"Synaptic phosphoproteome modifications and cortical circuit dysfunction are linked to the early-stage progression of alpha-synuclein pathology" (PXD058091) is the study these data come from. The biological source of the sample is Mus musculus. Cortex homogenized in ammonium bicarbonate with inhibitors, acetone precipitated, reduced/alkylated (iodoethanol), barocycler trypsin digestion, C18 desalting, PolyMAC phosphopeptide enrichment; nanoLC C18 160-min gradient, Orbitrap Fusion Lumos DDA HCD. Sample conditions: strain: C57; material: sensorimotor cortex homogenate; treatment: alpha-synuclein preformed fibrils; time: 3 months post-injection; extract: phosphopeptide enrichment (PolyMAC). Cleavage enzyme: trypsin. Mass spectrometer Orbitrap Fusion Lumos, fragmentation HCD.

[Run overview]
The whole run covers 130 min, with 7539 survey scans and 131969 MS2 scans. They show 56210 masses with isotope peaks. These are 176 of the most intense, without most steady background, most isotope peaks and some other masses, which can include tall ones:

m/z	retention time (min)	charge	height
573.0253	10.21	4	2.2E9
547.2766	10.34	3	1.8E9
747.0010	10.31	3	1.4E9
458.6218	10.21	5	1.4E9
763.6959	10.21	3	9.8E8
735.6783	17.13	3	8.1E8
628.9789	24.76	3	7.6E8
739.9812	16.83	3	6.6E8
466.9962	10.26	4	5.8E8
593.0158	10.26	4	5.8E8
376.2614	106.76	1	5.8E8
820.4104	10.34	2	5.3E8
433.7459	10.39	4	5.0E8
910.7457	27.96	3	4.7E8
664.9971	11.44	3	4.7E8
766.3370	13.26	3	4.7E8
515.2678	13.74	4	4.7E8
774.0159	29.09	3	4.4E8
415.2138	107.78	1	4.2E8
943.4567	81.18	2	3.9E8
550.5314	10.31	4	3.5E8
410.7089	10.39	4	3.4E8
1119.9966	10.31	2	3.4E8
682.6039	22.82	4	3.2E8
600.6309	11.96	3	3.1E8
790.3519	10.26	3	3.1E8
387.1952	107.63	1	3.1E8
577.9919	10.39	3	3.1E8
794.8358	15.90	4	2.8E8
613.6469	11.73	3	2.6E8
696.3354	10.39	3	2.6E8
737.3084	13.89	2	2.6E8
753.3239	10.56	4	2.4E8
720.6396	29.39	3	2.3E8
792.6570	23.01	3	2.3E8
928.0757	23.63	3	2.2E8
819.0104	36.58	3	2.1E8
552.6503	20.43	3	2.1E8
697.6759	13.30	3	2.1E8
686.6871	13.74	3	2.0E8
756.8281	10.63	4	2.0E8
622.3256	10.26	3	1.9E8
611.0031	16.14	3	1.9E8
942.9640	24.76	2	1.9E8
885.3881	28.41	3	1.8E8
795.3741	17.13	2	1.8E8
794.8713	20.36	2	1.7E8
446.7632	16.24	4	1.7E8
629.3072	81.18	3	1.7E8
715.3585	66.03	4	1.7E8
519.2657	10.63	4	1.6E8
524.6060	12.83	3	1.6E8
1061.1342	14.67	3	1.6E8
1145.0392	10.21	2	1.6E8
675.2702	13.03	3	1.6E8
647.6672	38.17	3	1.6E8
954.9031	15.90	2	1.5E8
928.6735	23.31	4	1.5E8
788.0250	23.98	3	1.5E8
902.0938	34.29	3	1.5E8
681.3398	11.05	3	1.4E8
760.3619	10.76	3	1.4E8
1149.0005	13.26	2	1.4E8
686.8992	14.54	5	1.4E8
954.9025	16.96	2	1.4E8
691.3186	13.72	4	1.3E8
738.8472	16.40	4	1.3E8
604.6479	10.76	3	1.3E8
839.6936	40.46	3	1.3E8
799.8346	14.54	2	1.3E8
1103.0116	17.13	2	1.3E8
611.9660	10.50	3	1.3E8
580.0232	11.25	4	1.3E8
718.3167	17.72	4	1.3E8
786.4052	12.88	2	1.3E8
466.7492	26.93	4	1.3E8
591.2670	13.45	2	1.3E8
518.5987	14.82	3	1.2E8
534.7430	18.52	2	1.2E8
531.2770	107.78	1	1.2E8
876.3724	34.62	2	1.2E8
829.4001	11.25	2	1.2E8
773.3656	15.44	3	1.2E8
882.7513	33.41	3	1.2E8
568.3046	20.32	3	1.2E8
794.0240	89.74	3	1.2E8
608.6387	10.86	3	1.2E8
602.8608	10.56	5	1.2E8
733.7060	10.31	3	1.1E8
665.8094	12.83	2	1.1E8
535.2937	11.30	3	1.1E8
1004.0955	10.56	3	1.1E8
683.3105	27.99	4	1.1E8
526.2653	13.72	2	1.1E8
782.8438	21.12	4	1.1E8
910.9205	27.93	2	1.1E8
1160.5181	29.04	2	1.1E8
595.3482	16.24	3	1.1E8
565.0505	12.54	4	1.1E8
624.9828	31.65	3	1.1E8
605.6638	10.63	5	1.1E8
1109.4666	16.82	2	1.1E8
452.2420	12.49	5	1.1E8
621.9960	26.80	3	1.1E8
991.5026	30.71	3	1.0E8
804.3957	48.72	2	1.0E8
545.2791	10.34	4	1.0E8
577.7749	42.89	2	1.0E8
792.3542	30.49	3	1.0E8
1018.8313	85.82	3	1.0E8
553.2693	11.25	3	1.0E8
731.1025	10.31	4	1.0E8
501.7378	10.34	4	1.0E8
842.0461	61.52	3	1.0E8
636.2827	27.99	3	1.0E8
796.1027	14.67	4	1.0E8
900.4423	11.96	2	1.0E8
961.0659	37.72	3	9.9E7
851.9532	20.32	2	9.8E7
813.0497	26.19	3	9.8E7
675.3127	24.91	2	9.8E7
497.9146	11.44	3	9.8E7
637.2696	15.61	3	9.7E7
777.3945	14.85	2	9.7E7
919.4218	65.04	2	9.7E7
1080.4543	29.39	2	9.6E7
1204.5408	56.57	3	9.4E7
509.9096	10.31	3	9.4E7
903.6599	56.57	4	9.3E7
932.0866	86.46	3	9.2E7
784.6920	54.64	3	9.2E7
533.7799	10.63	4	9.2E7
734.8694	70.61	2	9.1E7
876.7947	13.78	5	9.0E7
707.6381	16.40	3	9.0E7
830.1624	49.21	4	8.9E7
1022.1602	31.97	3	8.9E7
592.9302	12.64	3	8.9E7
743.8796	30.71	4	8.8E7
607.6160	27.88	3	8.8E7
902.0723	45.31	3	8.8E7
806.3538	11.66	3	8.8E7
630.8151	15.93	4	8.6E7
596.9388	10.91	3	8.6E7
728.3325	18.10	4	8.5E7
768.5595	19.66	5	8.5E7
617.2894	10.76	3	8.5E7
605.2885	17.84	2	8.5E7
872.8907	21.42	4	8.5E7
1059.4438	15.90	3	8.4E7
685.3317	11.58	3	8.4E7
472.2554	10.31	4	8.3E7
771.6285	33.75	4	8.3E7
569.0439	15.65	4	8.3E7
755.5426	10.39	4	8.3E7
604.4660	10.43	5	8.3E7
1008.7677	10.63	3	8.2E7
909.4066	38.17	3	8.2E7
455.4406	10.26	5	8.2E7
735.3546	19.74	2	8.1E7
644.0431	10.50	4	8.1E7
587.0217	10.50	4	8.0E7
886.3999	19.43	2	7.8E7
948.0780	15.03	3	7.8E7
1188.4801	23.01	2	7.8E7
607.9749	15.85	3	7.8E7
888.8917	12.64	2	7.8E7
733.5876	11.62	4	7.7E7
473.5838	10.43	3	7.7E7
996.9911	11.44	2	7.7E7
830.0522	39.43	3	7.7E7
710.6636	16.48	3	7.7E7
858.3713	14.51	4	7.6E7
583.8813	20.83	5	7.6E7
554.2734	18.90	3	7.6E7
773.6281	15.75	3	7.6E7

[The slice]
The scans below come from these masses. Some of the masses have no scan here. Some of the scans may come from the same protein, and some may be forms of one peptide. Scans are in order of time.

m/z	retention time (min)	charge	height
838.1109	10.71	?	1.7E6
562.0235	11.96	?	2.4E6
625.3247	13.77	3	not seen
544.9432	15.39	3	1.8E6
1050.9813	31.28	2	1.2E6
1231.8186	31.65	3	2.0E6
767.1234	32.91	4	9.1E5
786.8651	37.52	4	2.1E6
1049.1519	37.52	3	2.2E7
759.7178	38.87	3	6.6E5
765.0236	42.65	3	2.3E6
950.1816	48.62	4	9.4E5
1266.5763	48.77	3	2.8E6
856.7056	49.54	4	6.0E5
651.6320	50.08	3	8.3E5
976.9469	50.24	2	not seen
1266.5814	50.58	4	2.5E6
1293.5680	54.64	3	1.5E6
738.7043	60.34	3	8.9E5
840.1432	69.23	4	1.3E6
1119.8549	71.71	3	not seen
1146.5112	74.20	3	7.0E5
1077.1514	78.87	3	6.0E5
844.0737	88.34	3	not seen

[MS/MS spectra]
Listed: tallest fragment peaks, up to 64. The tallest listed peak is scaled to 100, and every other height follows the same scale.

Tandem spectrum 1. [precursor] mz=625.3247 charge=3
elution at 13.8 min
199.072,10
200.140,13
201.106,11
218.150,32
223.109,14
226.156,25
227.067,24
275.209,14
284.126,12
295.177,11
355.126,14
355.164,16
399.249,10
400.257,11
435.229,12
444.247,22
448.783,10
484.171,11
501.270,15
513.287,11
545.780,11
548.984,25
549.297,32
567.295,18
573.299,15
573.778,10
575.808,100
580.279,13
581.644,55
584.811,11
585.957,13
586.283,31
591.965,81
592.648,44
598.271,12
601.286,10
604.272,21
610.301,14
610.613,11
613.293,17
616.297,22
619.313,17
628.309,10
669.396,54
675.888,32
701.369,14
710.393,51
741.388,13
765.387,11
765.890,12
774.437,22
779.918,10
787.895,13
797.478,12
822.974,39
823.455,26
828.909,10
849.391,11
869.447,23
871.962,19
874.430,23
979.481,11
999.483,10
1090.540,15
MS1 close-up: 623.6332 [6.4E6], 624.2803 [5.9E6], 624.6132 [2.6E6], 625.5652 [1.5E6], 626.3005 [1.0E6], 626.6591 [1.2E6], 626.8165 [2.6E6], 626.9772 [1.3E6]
Rank 1: MPKS(ph)PVEEVKPKPEAK
P(correct): 99%
Close rivals: none close
Peak assignments:
- y2-18, 200.140
- a2, 201.106
- y2, 218.150
- y7^2+, 399.249
- y4, 444.247
- y8^2+, 448.783
- y15^3+, 581.644
- y6, 669.396
- y12^2+, 675.888
- y13-98^2+, 710.393
- b14-98^2+, 779.918
- y15-98^2+, 822.974
- b14^2+, 828.909
- y15^2+, 871.962

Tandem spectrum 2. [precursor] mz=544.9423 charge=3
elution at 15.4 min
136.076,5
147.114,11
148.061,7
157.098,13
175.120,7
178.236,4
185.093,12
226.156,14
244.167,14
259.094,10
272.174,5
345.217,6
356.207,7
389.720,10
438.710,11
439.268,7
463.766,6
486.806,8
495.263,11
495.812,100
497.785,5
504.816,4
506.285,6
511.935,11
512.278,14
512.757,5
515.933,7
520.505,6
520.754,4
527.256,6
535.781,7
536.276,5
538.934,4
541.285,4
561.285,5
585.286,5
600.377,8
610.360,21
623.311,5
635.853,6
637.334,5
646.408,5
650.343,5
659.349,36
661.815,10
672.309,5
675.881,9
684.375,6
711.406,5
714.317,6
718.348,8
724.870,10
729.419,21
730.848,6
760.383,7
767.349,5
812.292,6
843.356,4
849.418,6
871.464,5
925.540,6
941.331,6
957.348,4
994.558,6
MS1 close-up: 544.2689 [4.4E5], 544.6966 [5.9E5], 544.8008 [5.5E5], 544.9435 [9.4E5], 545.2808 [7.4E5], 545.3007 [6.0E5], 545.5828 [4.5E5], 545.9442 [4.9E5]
Rank 1: SPMPKS(ph)PVEEVKPK
P(correct): 99%
Close rivals: none close
Peak assignments:
- y1, 147.114
- a2, 157.098
- b2, 185.093
- y2-18, 226.156
- y2, 244.167
- y6-18^2+, 356.207
- y9-98^2+, 497.785
- y13^3+, 515.933
- precursor-18^3+, 538.934
- b5, 541.285
- y5, 600.377
- y11-98^2+, 610.360
- y11-18^2+, 650.343
- y11^2+, 659.349
- y12-98^2+, 675.881
- y6-18, 711.406
- y12^2+, 724.870
- y6, 729.419
- y8, 925.540
- y9-98, 994.558

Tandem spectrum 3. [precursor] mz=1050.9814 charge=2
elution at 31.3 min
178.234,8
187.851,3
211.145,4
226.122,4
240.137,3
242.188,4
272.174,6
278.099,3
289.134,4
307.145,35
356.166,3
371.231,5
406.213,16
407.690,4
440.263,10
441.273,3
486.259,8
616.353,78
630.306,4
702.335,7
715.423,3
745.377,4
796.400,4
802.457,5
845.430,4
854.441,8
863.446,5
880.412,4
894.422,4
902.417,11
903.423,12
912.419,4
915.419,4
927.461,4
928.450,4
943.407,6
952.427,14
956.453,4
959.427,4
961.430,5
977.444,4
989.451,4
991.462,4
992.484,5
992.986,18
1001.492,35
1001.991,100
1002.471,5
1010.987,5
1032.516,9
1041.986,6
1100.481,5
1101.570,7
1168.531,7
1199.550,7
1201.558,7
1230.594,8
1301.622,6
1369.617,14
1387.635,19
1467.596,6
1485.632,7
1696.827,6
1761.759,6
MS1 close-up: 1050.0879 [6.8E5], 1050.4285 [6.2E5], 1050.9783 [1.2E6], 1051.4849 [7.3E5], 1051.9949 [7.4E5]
Rank 1: LKEDSEAEST(ph)ESVPLVC(cam)K
P(correct): 85%
Close rivals: LKEDSEAES(ph)TESVPLVC(cam)K, probability 10%
Peak assignments, assuming the first:
- int(PL), 211.145
- b2, 242.188
- y2-18, 289.134
- y2, 307.145
- b3, 371.231
- y3, 406.213
- b4, 486.259
- y5, 616.353
- b6, 702.335
- y6, 715.423
- y7, 802.457
- b8, 902.417
- b8 iso1, 903.423
- b9, 989.451
- precursor-98^2+, 1001.991
- y10-98, 1101.570
- y10, 1199.550
- b13-98, 1387.635
- b13-18, 1467.596
- b16-98, 1696.827

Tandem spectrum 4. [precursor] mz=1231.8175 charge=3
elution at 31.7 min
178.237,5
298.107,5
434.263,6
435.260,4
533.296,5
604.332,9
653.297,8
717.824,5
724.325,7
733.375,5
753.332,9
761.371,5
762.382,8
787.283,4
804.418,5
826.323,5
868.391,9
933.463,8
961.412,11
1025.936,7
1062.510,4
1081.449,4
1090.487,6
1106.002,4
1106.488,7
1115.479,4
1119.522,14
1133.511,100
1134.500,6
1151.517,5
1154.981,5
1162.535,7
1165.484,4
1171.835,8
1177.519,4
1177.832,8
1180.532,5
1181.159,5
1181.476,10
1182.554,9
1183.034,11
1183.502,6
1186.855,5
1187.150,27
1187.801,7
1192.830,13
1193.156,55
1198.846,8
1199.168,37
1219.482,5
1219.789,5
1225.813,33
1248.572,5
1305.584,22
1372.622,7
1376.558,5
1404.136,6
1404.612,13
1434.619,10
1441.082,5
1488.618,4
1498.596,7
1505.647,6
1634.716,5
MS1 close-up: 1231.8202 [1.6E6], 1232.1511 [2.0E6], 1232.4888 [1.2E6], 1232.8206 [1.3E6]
Rank 1: EGSS(ph)EKDEGEQEEEEGETEAEGEGEEAEAKEEK
P(correct): 55%
Close rivals: EGS(ph)SEKDEGEQEEEEGETEAEGEGEEAEAKEEK, probability 45%
Peak assignments, assuming the first:
- y4, 533.296
- y5, 604.332
- y12^2+, 653.297
- y13^2+, 717.824
- y6, 733.375
- y14^2+, 753.332
- y7, 804.418
- y16^2+, 868.391
- y8, 933.463
- y18^2+, 961.412
- y19^2+, 1025.936
- y9, 1062.510
- y20-18^2+, 1081.449
- y10, 1119.522
- y21^2+, 1154.981
- precursor-98^3+, 1199.168
- y22^2+, 1219.482
- precursor-18^3+, 1225.813
- y11, 1248.572
- y12, 1305.584
- y25^2+, 1376.558
- y13, 1434.619
- y26^2+, 1441.082
- y14-17, 1488.618
- y27^2+, 1498.596
- y14, 1505.647
- y15, 1634.716

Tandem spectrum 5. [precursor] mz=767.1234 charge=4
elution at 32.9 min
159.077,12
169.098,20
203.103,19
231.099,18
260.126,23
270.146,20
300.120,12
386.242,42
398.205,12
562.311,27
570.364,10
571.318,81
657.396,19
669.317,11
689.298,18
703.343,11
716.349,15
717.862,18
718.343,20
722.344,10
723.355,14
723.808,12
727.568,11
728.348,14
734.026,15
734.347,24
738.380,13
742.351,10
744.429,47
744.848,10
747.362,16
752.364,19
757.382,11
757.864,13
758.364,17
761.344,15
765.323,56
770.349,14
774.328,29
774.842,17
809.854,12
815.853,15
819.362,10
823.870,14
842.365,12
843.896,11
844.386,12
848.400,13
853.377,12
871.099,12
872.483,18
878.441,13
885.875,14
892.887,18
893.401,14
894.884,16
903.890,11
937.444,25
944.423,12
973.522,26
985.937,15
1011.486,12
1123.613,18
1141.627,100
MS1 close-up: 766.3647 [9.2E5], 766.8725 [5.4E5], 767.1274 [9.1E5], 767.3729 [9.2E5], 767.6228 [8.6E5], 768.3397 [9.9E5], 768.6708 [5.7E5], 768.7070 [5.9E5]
Rank 1: SATPATDGRAT(ph)PATEESTVPATQSSALPAAK via the M+1 peak
P(correct): 60%
Close rivals: SATPAT(ph)DGRATPATEESTVPATQSSALPAAK via the M+1 peak, probability 15%; SAT(ph)PATDGRATPATEESTVPATQSSALPAAK via the M+1 peak, probability 5%; something else, probability 20%
Peak assignments, assuming the first:
- b2, 159.077
- b3, 260.126
- int(ATP), 270.146
- y4, 386.242
- int(PATQ), 398.205
- y12-18^2+, 562.311
- y6, 570.364
- y12^2+, 571.318
- y7, 657.396
- y8, 744.429
- y9, 872.483
- b18-18^2+, 903.890
- b11-98, 1011.486
- y12-18, 1123.613
- y12, 1141.627

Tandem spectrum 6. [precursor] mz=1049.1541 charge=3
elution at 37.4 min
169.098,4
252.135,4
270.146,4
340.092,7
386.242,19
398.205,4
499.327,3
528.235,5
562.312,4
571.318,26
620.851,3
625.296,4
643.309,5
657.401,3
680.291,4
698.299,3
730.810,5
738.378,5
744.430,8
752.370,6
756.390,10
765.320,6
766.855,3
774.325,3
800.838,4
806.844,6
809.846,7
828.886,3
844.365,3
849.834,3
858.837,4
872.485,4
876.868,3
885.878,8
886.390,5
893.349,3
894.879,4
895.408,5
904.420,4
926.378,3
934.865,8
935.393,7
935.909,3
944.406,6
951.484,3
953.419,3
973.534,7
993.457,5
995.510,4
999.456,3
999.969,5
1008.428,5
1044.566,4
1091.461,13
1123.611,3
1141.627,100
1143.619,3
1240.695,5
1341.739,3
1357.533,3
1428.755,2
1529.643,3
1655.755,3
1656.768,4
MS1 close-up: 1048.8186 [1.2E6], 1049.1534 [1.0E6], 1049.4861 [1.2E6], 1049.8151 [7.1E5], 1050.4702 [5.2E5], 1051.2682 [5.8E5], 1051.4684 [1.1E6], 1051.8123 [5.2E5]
Rank 1: S(ph)ATPATDGRAT(ph)PATEESTVPATQSSALPAAK via the M+1 peak
P(correct): 50%
Close rivals: SAT(ph)PATDGRAT(ph)PATEESTVPATQSSALPAAK via the M+1 peak, probability 40%
Peak assignments, assuming the first:
- int(PA), 169.098
- int(ATP-18), 252.135
- int(ATP), 270.146
- b3, 340.092
- y4, 386.242
- int(PATQ), 398.205
- y5, 499.327
- int(PATEE), 528.235
- y12-18^2+, 562.312
- y12^2+, 571.318
- y13^2+, 620.851
- y7, 657.401
- y8, 744.430
- b16-98^2+, 809.846
- b16-18^2+, 849.834
- b16^2+, 858.837
- y9, 872.485
- b17-18^2+, 893.349
- b19-98^2+, 953.419
- y10, 973.534
- b10, 1008.428
- y11, 1044.566
- b11-98, 1091.461
- y12-18, 1123.611
- y12, 1141.627
- y13, 1240.695
- y14, 1341.739
- b13, 1357.533
- y15, 1428.755

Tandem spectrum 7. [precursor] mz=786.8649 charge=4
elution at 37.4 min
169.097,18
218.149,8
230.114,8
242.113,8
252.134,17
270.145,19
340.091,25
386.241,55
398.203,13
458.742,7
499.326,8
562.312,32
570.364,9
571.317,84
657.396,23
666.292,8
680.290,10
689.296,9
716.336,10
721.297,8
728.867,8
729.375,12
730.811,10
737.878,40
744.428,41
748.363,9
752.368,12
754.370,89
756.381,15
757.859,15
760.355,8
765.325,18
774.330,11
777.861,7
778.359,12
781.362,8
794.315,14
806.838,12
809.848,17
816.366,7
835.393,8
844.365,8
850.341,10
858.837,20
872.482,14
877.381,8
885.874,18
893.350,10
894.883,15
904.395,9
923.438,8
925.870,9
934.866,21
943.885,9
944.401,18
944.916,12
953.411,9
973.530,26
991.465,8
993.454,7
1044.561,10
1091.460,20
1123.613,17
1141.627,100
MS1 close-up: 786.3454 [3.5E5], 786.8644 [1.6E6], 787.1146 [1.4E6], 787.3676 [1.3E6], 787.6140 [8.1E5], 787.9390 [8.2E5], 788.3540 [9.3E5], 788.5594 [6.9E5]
Rank 1: SAT(ph)PATDGRAT(ph)PATEESTVPATQSSALPAAK
P(correct): 40%
Close rivals: S(ph)ATPATDGRAT(ph)PATEESTVPATQSSALPAAK, probability 30%; S(ph)ATPAT(ph)DGRATPATEESTVPATQSSALPAAK, probability 5%; SAT(ph)PAT(ph)DGRATPATEESTVPATQSSALPAAK, probability 5%; something else, probability 20%
Peak assignments, assuming the first:
- int(PA), 169.097
- y2, 218.149
- int(TQ), 230.114
- b3-98, 242.113
- int(PAT-18), 252.134
- int(PAT), 270.145
- b3, 340.091
- y4, 386.241
- int(PATQ), 398.203
- y5, 499.326
- y12-18^2+, 562.312
- y6, 570.364
- y12^2+, 571.317
- y7, 657.396
- y8, 744.428
- b15^2+, 794.315
- b16-98^2+, 809.848
- b16^2+, 858.837
- y9, 872.482
- b17-18^2+, 893.350
- b19-98^2+, 953.411
- y10, 973.530
- y11, 1044.561
- b11-98, 1091.460
- y12-18, 1123.613
- y12, 1141.627

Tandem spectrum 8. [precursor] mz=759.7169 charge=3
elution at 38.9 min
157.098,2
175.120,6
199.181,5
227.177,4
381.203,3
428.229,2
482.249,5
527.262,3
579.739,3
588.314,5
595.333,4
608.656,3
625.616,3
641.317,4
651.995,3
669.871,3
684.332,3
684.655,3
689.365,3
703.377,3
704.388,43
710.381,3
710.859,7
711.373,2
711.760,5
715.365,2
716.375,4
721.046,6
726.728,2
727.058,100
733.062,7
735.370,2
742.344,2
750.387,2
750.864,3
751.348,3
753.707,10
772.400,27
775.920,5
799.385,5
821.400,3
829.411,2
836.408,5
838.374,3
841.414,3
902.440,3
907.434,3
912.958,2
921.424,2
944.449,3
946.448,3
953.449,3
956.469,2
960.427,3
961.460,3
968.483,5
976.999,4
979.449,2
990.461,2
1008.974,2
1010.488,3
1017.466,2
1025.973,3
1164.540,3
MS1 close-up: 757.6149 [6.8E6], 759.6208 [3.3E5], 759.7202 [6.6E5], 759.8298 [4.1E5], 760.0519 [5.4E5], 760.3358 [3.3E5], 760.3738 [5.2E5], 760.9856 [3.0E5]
Rank 1: LLEGEEERLRLS(ph)PSPTSQR
P(correct): 90%
Close rivals: none close
Peak assignments:
- y1, 175.120
- a2, 199.181
- b2, 227.177
- y5, 588.314
- b11^2+, 669.871
- b12-98^2+, 704.388
- precursor-98^3+, 727.058
- precursor-18^3+, 753.707
- y7, 772.400
- b14-18^2+, 836.408
- y8-98, 841.414
- b16^2+, 944.449
- b8, 956.469
- y16^2+, 961.460
- y17-98^2+, 976.999
- b17-17^2+, 979.449
- y17-17^2+, 1017.466
- y17^2+, 1025.973

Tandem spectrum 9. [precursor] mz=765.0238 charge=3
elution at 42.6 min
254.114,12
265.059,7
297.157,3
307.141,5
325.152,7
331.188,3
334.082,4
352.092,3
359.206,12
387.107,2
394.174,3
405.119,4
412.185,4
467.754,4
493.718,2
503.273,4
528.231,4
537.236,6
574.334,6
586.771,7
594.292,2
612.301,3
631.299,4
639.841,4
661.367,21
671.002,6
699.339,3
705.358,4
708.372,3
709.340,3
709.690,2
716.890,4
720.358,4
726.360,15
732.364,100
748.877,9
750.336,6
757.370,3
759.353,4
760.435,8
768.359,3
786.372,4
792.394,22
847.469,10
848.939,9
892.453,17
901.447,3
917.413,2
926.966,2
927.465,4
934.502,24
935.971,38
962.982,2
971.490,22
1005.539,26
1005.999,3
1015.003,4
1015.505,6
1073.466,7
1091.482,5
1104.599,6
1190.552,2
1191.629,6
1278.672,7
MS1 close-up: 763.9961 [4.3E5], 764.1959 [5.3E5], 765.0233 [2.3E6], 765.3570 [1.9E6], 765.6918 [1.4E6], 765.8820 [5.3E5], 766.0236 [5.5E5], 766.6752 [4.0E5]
Rank 1: S(ph)PSASSLSSMSSVASSVSSKPSR
P(correct): 98%
Close rivals: none close
Peak assignments:
- b3-98, 254.114
- b2, 265.059
- b4-98, 325.152
- y6^2+, 331.188
- b3-18, 334.082
- b3, 352.092
- y3, 359.206
- b4-18, 405.119
- b5-98, 412.185
- y9^2+, 467.754
- y10^2+, 503.273
- y5, 574.334
- b7-98, 612.301
- y13^2+, 639.841
- y6, 661.367
- b8-98, 699.339
- y14^2+, 705.358
- precursor-98^3+, 732.364
- y15^2+, 748.877
- precursor-17^3+, 759.353
- y7, 760.435
- b9-98, 786.372
- y16^2+, 792.394
- y8, 847.469
- y17^2+, 848.939
- y18^2+, 892.453
- b10-98, 917.413
- y19-18^2+, 926.966
- y19-18^2+ iso1, 927.465
- y9, 934.502
- y19^2+, 935.971
- y20-17^2+, 962.982
- y20^2+, 971.490
- y10, 1005.539
- y21-18^2+, 1005.999
- y21^2+, 1015.003
- y21^2+ iso1, 1015.505
- b12-98, 1091.482
- y11, 1104.599
- b13-98, 1190.552
- y12, 1191.629
- y13, 1278.672

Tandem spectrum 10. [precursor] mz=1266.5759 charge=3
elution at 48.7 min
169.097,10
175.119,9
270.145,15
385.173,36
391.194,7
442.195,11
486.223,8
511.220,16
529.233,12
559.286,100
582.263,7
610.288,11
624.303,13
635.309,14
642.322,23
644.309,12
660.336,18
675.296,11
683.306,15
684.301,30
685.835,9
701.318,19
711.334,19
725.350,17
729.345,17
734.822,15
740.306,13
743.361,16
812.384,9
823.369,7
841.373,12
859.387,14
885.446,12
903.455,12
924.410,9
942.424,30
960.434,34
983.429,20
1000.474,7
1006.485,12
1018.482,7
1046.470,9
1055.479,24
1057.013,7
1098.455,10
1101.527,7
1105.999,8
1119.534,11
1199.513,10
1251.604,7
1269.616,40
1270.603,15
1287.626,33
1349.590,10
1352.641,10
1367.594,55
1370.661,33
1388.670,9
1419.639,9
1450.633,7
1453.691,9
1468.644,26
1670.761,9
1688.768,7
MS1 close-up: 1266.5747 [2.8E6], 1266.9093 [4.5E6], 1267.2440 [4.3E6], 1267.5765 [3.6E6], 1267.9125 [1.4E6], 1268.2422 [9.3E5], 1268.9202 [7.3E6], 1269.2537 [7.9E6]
Rank 1: SATPATDGSATPATDGSVTPATDGSITPATDGSVT(ph)PATDR
P(correct): 80%
Close rivals: SATPATDGSATPATDGSVTPATDGSITPATDGS(ph)VTPATDR, probability 10%
Peak assignments, assuming the first:
- int(PA), 169.097
- y1, 175.119
- int(ATP), 270.145
- int(PATD), 385.173
- y3, 391.194
- int(PATDG), 442.195
- int(PATDGS), 529.233
- y5, 559.286
- y13-98^2+, 635.309
- y6-98, 642.322
- y13-18^2+, 675.296
- b8-18, 683.306
- y13^2+, 684.301
- y14-98^2+, 685.835
- b8, 701.318
- y14^2+, 734.822
- y6, 740.306
- b10-18, 841.373
- b10, 859.387
- y9-98, 885.446
- b11-18, 942.424
- b11, 960.434
- y9, 983.429
- y10-98, 1000.474
- y21-98^2+, 1006.485
- y21-18^2+, 1046.470
- y21^2+, 1055.479
- y22-98^2+, 1057.013
- y10, 1098.455
- y11-98, 1101.527
- y22^2+, 1105.999
- y11, 1199.513
- y13-98, 1269.616
- y13-18, 1349.590
- y13, 1367.594
- y14-98, 1370.661
- y29^2+, 1419.639
- y14-18, 1450.633
- y14, 1468.644
- b19-18, 1670.761
- b19, 1688.768

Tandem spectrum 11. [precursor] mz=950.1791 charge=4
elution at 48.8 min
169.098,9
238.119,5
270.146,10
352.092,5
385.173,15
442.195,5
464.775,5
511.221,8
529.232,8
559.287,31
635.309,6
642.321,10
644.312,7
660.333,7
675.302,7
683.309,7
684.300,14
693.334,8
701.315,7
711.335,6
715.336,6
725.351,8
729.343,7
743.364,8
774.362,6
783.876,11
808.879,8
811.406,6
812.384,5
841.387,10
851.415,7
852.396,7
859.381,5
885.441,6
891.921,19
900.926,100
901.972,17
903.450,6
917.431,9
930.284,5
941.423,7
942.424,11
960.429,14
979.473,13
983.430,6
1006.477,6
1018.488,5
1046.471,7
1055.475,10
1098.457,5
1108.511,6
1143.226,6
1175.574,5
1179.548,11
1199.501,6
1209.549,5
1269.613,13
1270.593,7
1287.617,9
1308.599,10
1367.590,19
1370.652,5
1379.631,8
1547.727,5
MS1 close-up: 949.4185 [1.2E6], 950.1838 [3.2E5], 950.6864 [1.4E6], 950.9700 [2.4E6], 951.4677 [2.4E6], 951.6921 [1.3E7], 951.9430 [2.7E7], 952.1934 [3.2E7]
Rank 1: SATPATDGSATPATDGSVTPATDGSITPATDGS(ph)VTPATDR
P(correct): 60%
Close rivals: SATPATDGSATPATDGSVTPATDGSITPATDGSVT(ph)PATDR, probability 20%; SATPATDGSATPATDGSVTPATDGSITPAT(ph)DGSVTPATDR, probability 5%
Peak assignments, assuming the first:
- int(ATP), 270.146
- int(PATD), 385.173
- int(PATDG), 442.195
- y5, 559.287
- y13-98^2+, 635.309
- y6-18, 642.321
- y6, 660.333
- y13-18^2+, 675.302
- b8-18, 683.309
- y13^2+, 684.300
- b8, 701.315
- b10, 859.381
- y9-98, 885.441
- b11-18, 942.424
- b11, 960.429
- y9, 983.430
- y21-98^2+, 1006.477
- y21-18^2+, 1046.471
- y21^2+, 1055.475
- y10, 1098.457
- y11, 1199.501
- y13-98, 1269.613
- y13, 1367.590
- y14-98, 1370.652

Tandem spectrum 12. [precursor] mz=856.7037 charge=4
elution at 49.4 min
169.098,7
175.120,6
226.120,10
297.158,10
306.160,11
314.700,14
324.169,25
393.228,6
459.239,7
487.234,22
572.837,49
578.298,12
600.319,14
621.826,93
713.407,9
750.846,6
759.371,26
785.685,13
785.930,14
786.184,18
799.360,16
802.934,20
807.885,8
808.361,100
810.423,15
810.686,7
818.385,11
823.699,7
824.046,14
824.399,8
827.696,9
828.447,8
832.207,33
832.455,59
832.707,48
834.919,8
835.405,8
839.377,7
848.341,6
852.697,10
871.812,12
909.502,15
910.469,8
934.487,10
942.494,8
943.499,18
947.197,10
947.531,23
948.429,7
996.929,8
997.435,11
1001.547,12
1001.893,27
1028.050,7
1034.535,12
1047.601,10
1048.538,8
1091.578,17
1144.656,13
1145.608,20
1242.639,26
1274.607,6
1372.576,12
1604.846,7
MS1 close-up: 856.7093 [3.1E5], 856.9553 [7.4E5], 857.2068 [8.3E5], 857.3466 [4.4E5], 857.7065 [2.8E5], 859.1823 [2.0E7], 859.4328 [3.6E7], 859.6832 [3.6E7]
Rank 1: VSHYIINSSGPRPPVPPSPAQPPPGVS(ph)PSRLR
P(correct): 90%
Close rivals: none close
Peak assignments:
- b2-18, 169.098
- y1, 175.120
- int(QP), 226.120
- int(PAQ), 297.158
- b3-18, 306.160
- y5^2+, 314.700
- b3, 324.169
- a4, 459.239
- b4, 487.234
- y11-98^2+, 572.837
- b11^2+, 578.298
- b5, 600.319
- y11^2+, 621.826
- b6, 713.407
- b15^2+, 802.934
- b7-17, 810.423
- precursor-98^4+, 832.207
- precursor-98^4+ iso1, 832.455
- precursor-98^4+ iso2, 832.707
- y17^2+, 910.469
- b18^2+, 943.499
- y10-98, 1047.601
- y9, 1048.538
- b21^2+, 1091.578
- y11-98, 1144.656
- y11, 1242.639

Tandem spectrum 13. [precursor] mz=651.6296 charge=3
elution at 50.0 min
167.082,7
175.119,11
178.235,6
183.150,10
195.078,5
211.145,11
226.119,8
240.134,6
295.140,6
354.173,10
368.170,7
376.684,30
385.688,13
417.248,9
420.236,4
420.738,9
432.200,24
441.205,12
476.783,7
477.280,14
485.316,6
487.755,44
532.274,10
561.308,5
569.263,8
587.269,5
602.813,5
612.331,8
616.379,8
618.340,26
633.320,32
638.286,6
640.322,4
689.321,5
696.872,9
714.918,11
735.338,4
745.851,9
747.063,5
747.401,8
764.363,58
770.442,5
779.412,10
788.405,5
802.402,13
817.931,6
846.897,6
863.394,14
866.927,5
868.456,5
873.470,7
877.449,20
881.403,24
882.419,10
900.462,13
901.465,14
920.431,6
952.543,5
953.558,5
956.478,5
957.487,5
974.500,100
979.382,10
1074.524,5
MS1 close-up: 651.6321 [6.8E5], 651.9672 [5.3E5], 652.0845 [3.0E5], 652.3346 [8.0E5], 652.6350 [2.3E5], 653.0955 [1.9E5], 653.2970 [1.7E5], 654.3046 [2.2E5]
Rank 1: EKDDVS(ph)PQPLMTDLER
P(correct): 99%
Close rivals: none close
Peak assignments:
- y1, 175.119
- int(PL-28), 183.150
- int(PL), 211.145
- int(PQ), 226.119
- b2-18, 240.134
- y3, 417.248
- b8-98^2+, 441.205
- y8^2+, 487.755
- y4, 532.274
- b5-18, 569.263
- b5, 587.269
- y5, 633.320
- y6, 764.363
- y7, 877.449
- b8-98, 881.403
- y8, 974.500
- b8, 979.382

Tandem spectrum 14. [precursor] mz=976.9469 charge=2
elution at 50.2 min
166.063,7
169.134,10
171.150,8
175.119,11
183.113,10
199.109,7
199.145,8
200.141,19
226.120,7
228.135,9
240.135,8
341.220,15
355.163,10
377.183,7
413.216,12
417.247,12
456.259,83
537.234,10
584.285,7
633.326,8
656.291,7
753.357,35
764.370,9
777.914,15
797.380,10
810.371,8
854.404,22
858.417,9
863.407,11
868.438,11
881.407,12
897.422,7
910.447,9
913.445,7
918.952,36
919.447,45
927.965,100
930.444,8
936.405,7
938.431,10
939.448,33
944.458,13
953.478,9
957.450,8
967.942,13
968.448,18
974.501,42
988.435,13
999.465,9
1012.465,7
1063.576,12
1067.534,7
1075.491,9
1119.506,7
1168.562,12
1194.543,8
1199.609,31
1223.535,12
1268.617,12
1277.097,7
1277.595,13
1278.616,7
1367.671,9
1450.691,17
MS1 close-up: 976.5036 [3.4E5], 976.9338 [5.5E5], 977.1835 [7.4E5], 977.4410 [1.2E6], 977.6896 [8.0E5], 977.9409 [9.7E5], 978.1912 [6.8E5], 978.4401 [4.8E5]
Same neutral mass as scan 13, in a different charge state and at about the same time. Shared peaks include scan 13's y1, y3, y5, y6 and y8.
Rank 1: EKDDVS(ph)PQPLMTDLER
P(correct): 90%
Close rivals: none close
Peak assignments:
- y1, 175.119
- b2-18, 240.135
- b3-18, 355.163
- y3, 417.247
- y5, 633.326
- b6-98, 656.291
- y6, 764.370
- b8-98, 881.407
- precursor-98^2+, 927.965
- precursor-18^2+, 967.942
- precursor-18^2+ iso1, 968.448
- y8, 974.501
- y10, 1199.609
- y11-98, 1268.617

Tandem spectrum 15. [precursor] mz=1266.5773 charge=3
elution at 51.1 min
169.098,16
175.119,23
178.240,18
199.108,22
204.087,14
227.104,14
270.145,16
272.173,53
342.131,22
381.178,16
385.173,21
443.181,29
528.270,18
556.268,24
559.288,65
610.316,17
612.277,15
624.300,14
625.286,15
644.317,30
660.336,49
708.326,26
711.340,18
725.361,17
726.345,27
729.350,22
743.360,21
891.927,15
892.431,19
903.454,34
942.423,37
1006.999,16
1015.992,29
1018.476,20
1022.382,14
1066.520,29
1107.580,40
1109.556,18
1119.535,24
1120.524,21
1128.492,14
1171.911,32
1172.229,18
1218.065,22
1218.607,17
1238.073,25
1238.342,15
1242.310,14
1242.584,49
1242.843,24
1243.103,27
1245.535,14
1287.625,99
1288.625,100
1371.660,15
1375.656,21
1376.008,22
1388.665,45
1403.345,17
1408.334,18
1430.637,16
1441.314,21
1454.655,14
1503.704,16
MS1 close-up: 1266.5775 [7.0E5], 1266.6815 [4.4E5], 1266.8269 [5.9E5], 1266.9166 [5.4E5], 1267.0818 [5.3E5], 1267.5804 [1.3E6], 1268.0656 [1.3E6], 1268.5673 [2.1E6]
Rank 1: S(ph)ATPATDGSATPATDGSVTPATDGSITPATDGSVTPATDR
P(correct): 20%
Close rivals: SAT(ph)PATDGSATPATDGSVTPATDGSITPATDGSVTPATDR, probability 20%; SATPATDGS(ph)ATPATDGSVTPATDGSITPATDGSVTPATDR, probability 10%; SATPAT(ph)DGSATPATDGSVTPATDGSITPATDGSVTPATDR, probability 5%; something else, probability 45%
Peak assignments, assuming the first:
- y1, 175.119
- int(ATP), 270.145
- int(PATD), 385.173
- y5, 559.288
- y13^2+, 644.317
- y6, 660.336
- y9, 903.454
- b11-98, 942.423
- y10, 1018.476
- b11-18, 1022.382
- y11, 1119.535
- y13, 1287.625
- y13 iso1, 1288.625
- y14-17, 1371.660
- y14, 1388.665

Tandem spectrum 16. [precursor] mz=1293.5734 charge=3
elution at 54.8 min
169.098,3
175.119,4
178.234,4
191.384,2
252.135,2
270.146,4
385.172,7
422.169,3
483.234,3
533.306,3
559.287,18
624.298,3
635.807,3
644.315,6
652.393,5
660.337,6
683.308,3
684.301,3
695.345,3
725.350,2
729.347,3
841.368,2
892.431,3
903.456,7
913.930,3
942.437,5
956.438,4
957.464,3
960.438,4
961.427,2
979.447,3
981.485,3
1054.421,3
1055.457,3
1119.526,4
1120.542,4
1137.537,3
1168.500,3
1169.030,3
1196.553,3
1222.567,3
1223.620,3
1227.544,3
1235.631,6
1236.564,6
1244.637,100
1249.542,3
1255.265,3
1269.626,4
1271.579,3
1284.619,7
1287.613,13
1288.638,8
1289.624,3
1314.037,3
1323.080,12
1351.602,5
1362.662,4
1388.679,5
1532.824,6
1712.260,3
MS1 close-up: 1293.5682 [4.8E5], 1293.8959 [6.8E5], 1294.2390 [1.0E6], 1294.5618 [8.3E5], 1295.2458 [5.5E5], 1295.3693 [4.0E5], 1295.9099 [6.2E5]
Rank 1: not identified

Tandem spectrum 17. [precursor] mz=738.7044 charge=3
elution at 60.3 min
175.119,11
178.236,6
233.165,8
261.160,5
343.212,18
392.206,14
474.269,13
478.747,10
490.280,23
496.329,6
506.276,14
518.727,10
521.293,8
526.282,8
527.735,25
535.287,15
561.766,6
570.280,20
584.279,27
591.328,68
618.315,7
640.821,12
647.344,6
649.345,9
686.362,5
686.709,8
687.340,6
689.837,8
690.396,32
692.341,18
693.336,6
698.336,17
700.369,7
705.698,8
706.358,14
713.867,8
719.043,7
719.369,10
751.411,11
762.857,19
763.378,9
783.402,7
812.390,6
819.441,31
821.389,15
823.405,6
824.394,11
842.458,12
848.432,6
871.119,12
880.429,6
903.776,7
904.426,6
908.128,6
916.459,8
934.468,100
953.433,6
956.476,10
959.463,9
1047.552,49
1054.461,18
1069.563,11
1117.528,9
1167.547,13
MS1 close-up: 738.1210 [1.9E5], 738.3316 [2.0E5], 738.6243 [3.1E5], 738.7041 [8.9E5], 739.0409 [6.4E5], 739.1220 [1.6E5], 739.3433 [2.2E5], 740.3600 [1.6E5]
Rank 1: KKGS(ph)ISDGSNILDEVTFPAR
P(correct): 50%
Close rivals: KKGSIS(ph)DGSNILDEVTFPAR, probability 35%; KKGSISDGS(ph)NILDEVTFPAR, probability 10%
Peak assignments, assuming the first:
- y1, 175.119
- y3, 343.212
- b10-98^2+, 478.747
- y4, 490.280
- b5-98, 496.329
- b10-18^2+, 518.727
- b10^2+, 527.735
- b11-98^2+, 535.287
- b11^2+, 584.279
- y5, 591.328
- b12^2+, 640.821
- b13-98^2+, 649.345
- y6, 690.396
- b13^2+, 698.336
- b14-98^2+, 713.867
- b14^2+, 762.857
- b15^2+, 812.390
- y7, 819.441
- y8-18, 916.459
- y8, 934.468
- y9, 1047.552
- b10, 1054.461
- b11-98, 1069.563
- b11, 1167.547

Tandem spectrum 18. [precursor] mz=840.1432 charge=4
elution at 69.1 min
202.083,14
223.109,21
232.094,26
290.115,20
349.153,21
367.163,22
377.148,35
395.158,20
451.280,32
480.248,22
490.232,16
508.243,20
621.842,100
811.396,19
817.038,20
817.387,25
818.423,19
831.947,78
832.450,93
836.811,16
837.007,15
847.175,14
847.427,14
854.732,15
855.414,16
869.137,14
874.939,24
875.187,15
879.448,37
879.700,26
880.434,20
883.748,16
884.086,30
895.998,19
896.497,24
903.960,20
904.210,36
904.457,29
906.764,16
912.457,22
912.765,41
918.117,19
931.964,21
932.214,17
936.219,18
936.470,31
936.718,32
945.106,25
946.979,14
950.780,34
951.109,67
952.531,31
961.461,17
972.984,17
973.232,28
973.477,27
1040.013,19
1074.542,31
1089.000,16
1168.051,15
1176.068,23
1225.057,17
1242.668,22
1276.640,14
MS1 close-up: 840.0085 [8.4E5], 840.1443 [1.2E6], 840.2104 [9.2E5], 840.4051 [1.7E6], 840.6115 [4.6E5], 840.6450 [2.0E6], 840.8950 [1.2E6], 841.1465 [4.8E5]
Rank 1: SGSYLNSSINSAWS(ph)EHSLDPEDIRDELKK
P(correct): 65%
Close rivals: SGSYLNSSINSAWSEHS(ph)LDPEDIRDELKK, probability 20%
Peak assignments, assuming the first:
- b3, 232.094
- a4, 367.163
- b4-18, 377.148
- b4, 395.158
- y7^2+, 451.280
- a5, 480.248
- b5-18, 490.232
- b5, 508.243
- y10^2+, 621.842
- y20^3+, 817.038
- y21^3+, 854.732
- y22^3+, 883.748
- y22^3+ iso1, 884.086
- y15-17^2+, 903.960
- y15-17^2+ iso1, 904.457
- y15^2+, 912.457
- y23^3+, 912.765
- y16-98^2+, 946.979
- y24^3+, 950.780
- y24^3+ iso1, 951.109
- y17-98^2+, 1040.013
- y17^2+, 1089.000
- y19^2+, 1168.051
- y20-98^2+, 1176.068
- y20^2+, 1225.057
- y10, 1242.668

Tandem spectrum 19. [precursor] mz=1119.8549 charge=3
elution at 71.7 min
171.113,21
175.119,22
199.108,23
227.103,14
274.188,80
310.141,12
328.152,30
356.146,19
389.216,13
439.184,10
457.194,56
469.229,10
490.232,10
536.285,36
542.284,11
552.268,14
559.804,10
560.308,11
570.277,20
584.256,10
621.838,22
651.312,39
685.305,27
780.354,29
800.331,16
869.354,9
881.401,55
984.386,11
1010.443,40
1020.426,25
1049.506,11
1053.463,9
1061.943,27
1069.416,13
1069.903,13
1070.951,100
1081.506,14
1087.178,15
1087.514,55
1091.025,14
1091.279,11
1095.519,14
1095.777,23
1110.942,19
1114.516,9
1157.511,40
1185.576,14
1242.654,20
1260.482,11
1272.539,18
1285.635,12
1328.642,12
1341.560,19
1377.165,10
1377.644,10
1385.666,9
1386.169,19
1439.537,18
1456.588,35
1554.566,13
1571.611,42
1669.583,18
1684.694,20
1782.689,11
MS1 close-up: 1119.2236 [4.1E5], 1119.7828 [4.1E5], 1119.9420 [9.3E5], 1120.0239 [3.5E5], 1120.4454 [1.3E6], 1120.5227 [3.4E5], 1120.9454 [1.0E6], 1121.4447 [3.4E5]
Rank 1: S(ph)GSYLNSSINSAWSEHSLDPEDIRDELKK
P(correct): 45%
Close rivals: SGS(ph)YLNSSINSAWSEHSLDPEDIRDELKK, probability 10%; something else, probability 45%
Peak assignments, assuming the first:
- b5-98, 490.232
- y10^2+, 621.838
- precursor-98^3+, 1087.178
- precursor-98^3+ iso1, 1087.514
- y10, 1242.654
- y23^2+, 1328.642
- y24-17^2+, 1377.165
- y24^2+, 1385.666
- y24^2+ iso1, 1386.169
- b16-18, 1782.689

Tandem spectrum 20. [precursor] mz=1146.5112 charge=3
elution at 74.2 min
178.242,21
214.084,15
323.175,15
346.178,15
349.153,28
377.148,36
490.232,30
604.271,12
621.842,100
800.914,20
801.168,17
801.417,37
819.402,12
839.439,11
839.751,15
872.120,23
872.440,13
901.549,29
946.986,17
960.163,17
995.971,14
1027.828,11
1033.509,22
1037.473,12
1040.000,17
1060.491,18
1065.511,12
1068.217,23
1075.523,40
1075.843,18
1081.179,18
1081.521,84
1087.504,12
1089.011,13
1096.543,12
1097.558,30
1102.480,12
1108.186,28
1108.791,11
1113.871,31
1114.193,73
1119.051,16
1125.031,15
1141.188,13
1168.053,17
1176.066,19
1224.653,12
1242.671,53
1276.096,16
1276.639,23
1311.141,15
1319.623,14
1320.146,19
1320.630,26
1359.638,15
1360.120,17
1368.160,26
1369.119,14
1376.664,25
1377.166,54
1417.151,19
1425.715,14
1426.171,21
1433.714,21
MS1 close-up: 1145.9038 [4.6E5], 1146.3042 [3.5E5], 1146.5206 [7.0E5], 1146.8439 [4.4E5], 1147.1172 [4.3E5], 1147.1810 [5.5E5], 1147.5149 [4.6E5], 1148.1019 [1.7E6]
Rank 1: S(ph)GSYLNSSINSAWSEHS(ph)LDPEDIRDELKK
P(correct): 30%
Close rivals: SGS(ph)YLNSSINSAWSEHS(ph)LDPEDIRDELKK, probability 25%; SGSYLNS(ph)SINSAWSEHS(ph)LDPEDIRDELKK, probability 10%; SGSYLNSS(ph)INSAWSEHS(ph)LDPEDIRDELKK, probability 10%; something else, probability 25%
Peak assignments, assuming the first:
- b3-98, 214.084
- b4-98, 377.148
- b5-98, 490.232
- b6-98, 604.271
- y10^2+, 621.842
- y13^2+, 819.402
- y7, 901.549
- y16-98^2+, 946.986
- y16^2+, 995.971
- y17-98^2+, 1040.000
- y18-98^2+, 1075.523
- y17^2+, 1089.011
- precursor-98^3+, 1113.871
- y19-98^2+, 1119.051
- y19^2+, 1168.053
- y20-98^2+, 1176.066
- y10-18, 1224.653
- y10, 1242.671
- y23-18^2+, 1359.638
- y23-17^2+, 1360.120
- y24-98^2+, 1376.664
- y24-98^2+ iso1, 1377.166
- y24-17^2+, 1417.151

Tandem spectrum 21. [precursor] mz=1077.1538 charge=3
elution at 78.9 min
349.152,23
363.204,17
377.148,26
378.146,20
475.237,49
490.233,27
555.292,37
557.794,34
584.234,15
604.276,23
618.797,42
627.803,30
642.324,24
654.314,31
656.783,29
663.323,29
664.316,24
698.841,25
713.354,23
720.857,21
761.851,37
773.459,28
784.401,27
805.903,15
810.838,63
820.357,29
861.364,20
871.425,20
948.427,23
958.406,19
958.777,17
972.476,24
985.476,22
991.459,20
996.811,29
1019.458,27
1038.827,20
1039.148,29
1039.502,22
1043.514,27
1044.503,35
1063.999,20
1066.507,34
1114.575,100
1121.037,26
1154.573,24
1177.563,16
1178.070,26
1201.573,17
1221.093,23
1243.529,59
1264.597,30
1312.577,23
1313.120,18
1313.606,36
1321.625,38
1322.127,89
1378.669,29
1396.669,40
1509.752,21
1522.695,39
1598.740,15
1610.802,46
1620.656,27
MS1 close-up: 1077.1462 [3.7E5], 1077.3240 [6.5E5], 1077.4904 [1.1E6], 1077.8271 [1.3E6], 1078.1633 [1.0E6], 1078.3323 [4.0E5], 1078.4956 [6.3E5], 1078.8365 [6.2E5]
Rank 1: S(ph)GSYLNSSINSAWSEHSLDPEDIRDELK
P(correct): 55%
Close rivals: SGS(ph)YLNSSINSAWSEHSLDPEDIRDELK, probability 35%
Peak assignments, assuming the first:
- b4-98, 377.148
- b5-98, 490.233
- y9^2+, 557.794
- b6-98, 604.276
- y11-17^2+, 663.323
- y6, 773.459
- precursor-98^3+, 1044.503
- y18^2+, 1063.999
- y9, 1114.575
- y19^2+, 1121.037
- y20^2+, 1177.563
- y20^2+ iso1, 1178.070
- y21^2+, 1221.093
- y22^2+, 1264.597
- y23-17^2+, 1313.120
- y23^2+, 1321.625
- y23^2+ iso1, 1322.127
- y27-18^2+, 1522.695

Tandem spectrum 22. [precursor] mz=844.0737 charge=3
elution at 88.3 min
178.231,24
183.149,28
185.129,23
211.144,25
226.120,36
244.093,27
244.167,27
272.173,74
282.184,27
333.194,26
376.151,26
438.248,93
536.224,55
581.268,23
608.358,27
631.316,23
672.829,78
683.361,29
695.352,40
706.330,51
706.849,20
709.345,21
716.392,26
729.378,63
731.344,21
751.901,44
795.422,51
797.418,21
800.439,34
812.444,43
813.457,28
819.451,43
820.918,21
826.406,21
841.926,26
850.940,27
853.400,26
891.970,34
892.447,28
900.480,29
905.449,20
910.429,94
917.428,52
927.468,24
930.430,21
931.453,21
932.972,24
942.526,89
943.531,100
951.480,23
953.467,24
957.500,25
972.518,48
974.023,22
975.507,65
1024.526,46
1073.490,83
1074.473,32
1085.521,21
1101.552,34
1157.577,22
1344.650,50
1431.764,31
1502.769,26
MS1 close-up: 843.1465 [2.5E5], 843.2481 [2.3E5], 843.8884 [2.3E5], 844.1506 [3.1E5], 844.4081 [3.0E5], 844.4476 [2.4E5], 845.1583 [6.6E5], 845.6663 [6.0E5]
Rank 1: TREPFVLEENEIYGFGLPS(ph)PR
P(correct): 99%
Close rivals: none close
Peak assignments:
- y2, 272.173
- y4-98, 438.248
- y4, 536.224
- y6-98, 608.358
- b5, 631.316
- b11^2+, 672.829
- y6, 706.330
- b12^2+, 729.378
- y8-98, 812.444
- y7, 853.400
- y8, 910.429
- b8, 972.518
- y9-98, 975.507
- y9, 1073.490
- b9, 1101.552
- b11, 1344.650

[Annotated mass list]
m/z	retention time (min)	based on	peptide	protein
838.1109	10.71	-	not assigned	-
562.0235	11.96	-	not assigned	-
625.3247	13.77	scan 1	MPKS(ph)PVEEVKPKPEAK	Nefm
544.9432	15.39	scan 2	SPMPKS(ph)PVEEVKPK	Nefm
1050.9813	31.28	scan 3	LKEDSEAEST(ph)ESVPLVC(cam)K (site uncertain)	Gpr158
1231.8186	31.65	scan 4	EGSS(ph)EKDEGEQEEEEGETEAEGEGEEAEAKEEK (site uncertain)	Nefm
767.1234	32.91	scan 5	SATPATDGRAT(ph)PATEESTVPATQSSALPAAK via the M+1 peak (uncertain)	Camkv, if the peptide is right
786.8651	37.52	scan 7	SAT(ph)PATDGRAT(ph)PATEESTVPATQSSALPAAK (site uncertain)	Camkv
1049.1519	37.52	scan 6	S(ph)ATPATDGRAT(ph)PATEESTVPATQSSALPAAK via the M+1 peak (site uncertain)	Camkv
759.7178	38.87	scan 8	LLEGEEERLRLS(ph)PSPTSQR	Lmna
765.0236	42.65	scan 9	S(ph)PSASSLSSMSSVASSVSSKPSR	Clip1
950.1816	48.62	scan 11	SATPATDGSATPATDGSVTPATDGSITPATDGS(ph)VTPATDR (site uncertain)	Camkv
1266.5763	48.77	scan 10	SATPATDGSATPATDGSVTPATDGSITPATDGSVT(ph)PATDR (site uncertain)	Camkv
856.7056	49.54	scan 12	VSHYIINSSGPRPPVPPSPAQPPPGVS(ph)PSRLR	Crk
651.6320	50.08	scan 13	EKDDVS(ph)PQPLMTDLER	Vps13d
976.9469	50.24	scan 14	EKDDVS(ph)PQPLMTDLER	Vps13d
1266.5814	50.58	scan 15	S(ph)ATPATDGSATPATDGSVTPATDGSITPATDGSVTPATDR (only a guess)	Camkv, if the peptide is right
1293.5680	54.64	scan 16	not assigned	-
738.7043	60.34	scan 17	KKGS(ph)ISDGSNILDEVTFPAR (site uncertain)	Mlc1
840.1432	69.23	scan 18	SGSYLNSSINSAWS(ph)EHSLDPEDIRDELKK (site uncertain)	Gpr158
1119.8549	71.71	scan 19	S(ph)GSYLNSSINSAWSEHSLDPEDIRDELKK (only a guess)	Gpr158, if the peptide is right
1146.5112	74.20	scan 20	S(ph)GSYLNSSINSAWSEHS(ph)LDPEDIRDELKK (only a guess)	Gpr158, if the peptide is right
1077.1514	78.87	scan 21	S(ph)GSYLNSSINSAWSEHSLDPEDIRDELK (site uncertain)	Gpr158
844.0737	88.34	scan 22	TREPFVLEENEIYGFGLPS(ph)PR	Vps13d

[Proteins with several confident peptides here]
- Scans 1, 2 and 4: 3 peptides of Neurofilament medium polypeptide (Nefm, P08553). These scans cover residues 548-580 and 605-622 of its 848 residues.
- Scans 3, 18 and 21: 3 peptides of Metabotropic glycine receptor (Gpr158, Q8C419). These scans cover residues 692-720 and 861-878 of its 1200 residues. Scans 19 and 20 may belong here too.
- Scans 6, 7, 10 and 11: 2 peptides of CaM kinase-like vesicle-associated protein (Camkv, Q3UHL1). These scans cover residues 396-466 of its 512 residues. Scans 5 and 15 may belong here too.
- Scans 13, 14 and 22: 2 peptides of Vacuolar protein sorting 13D (Vps13d, B1ART2). These scans cover residues 1134-1149 and 1350-1370 of its 4390 residues.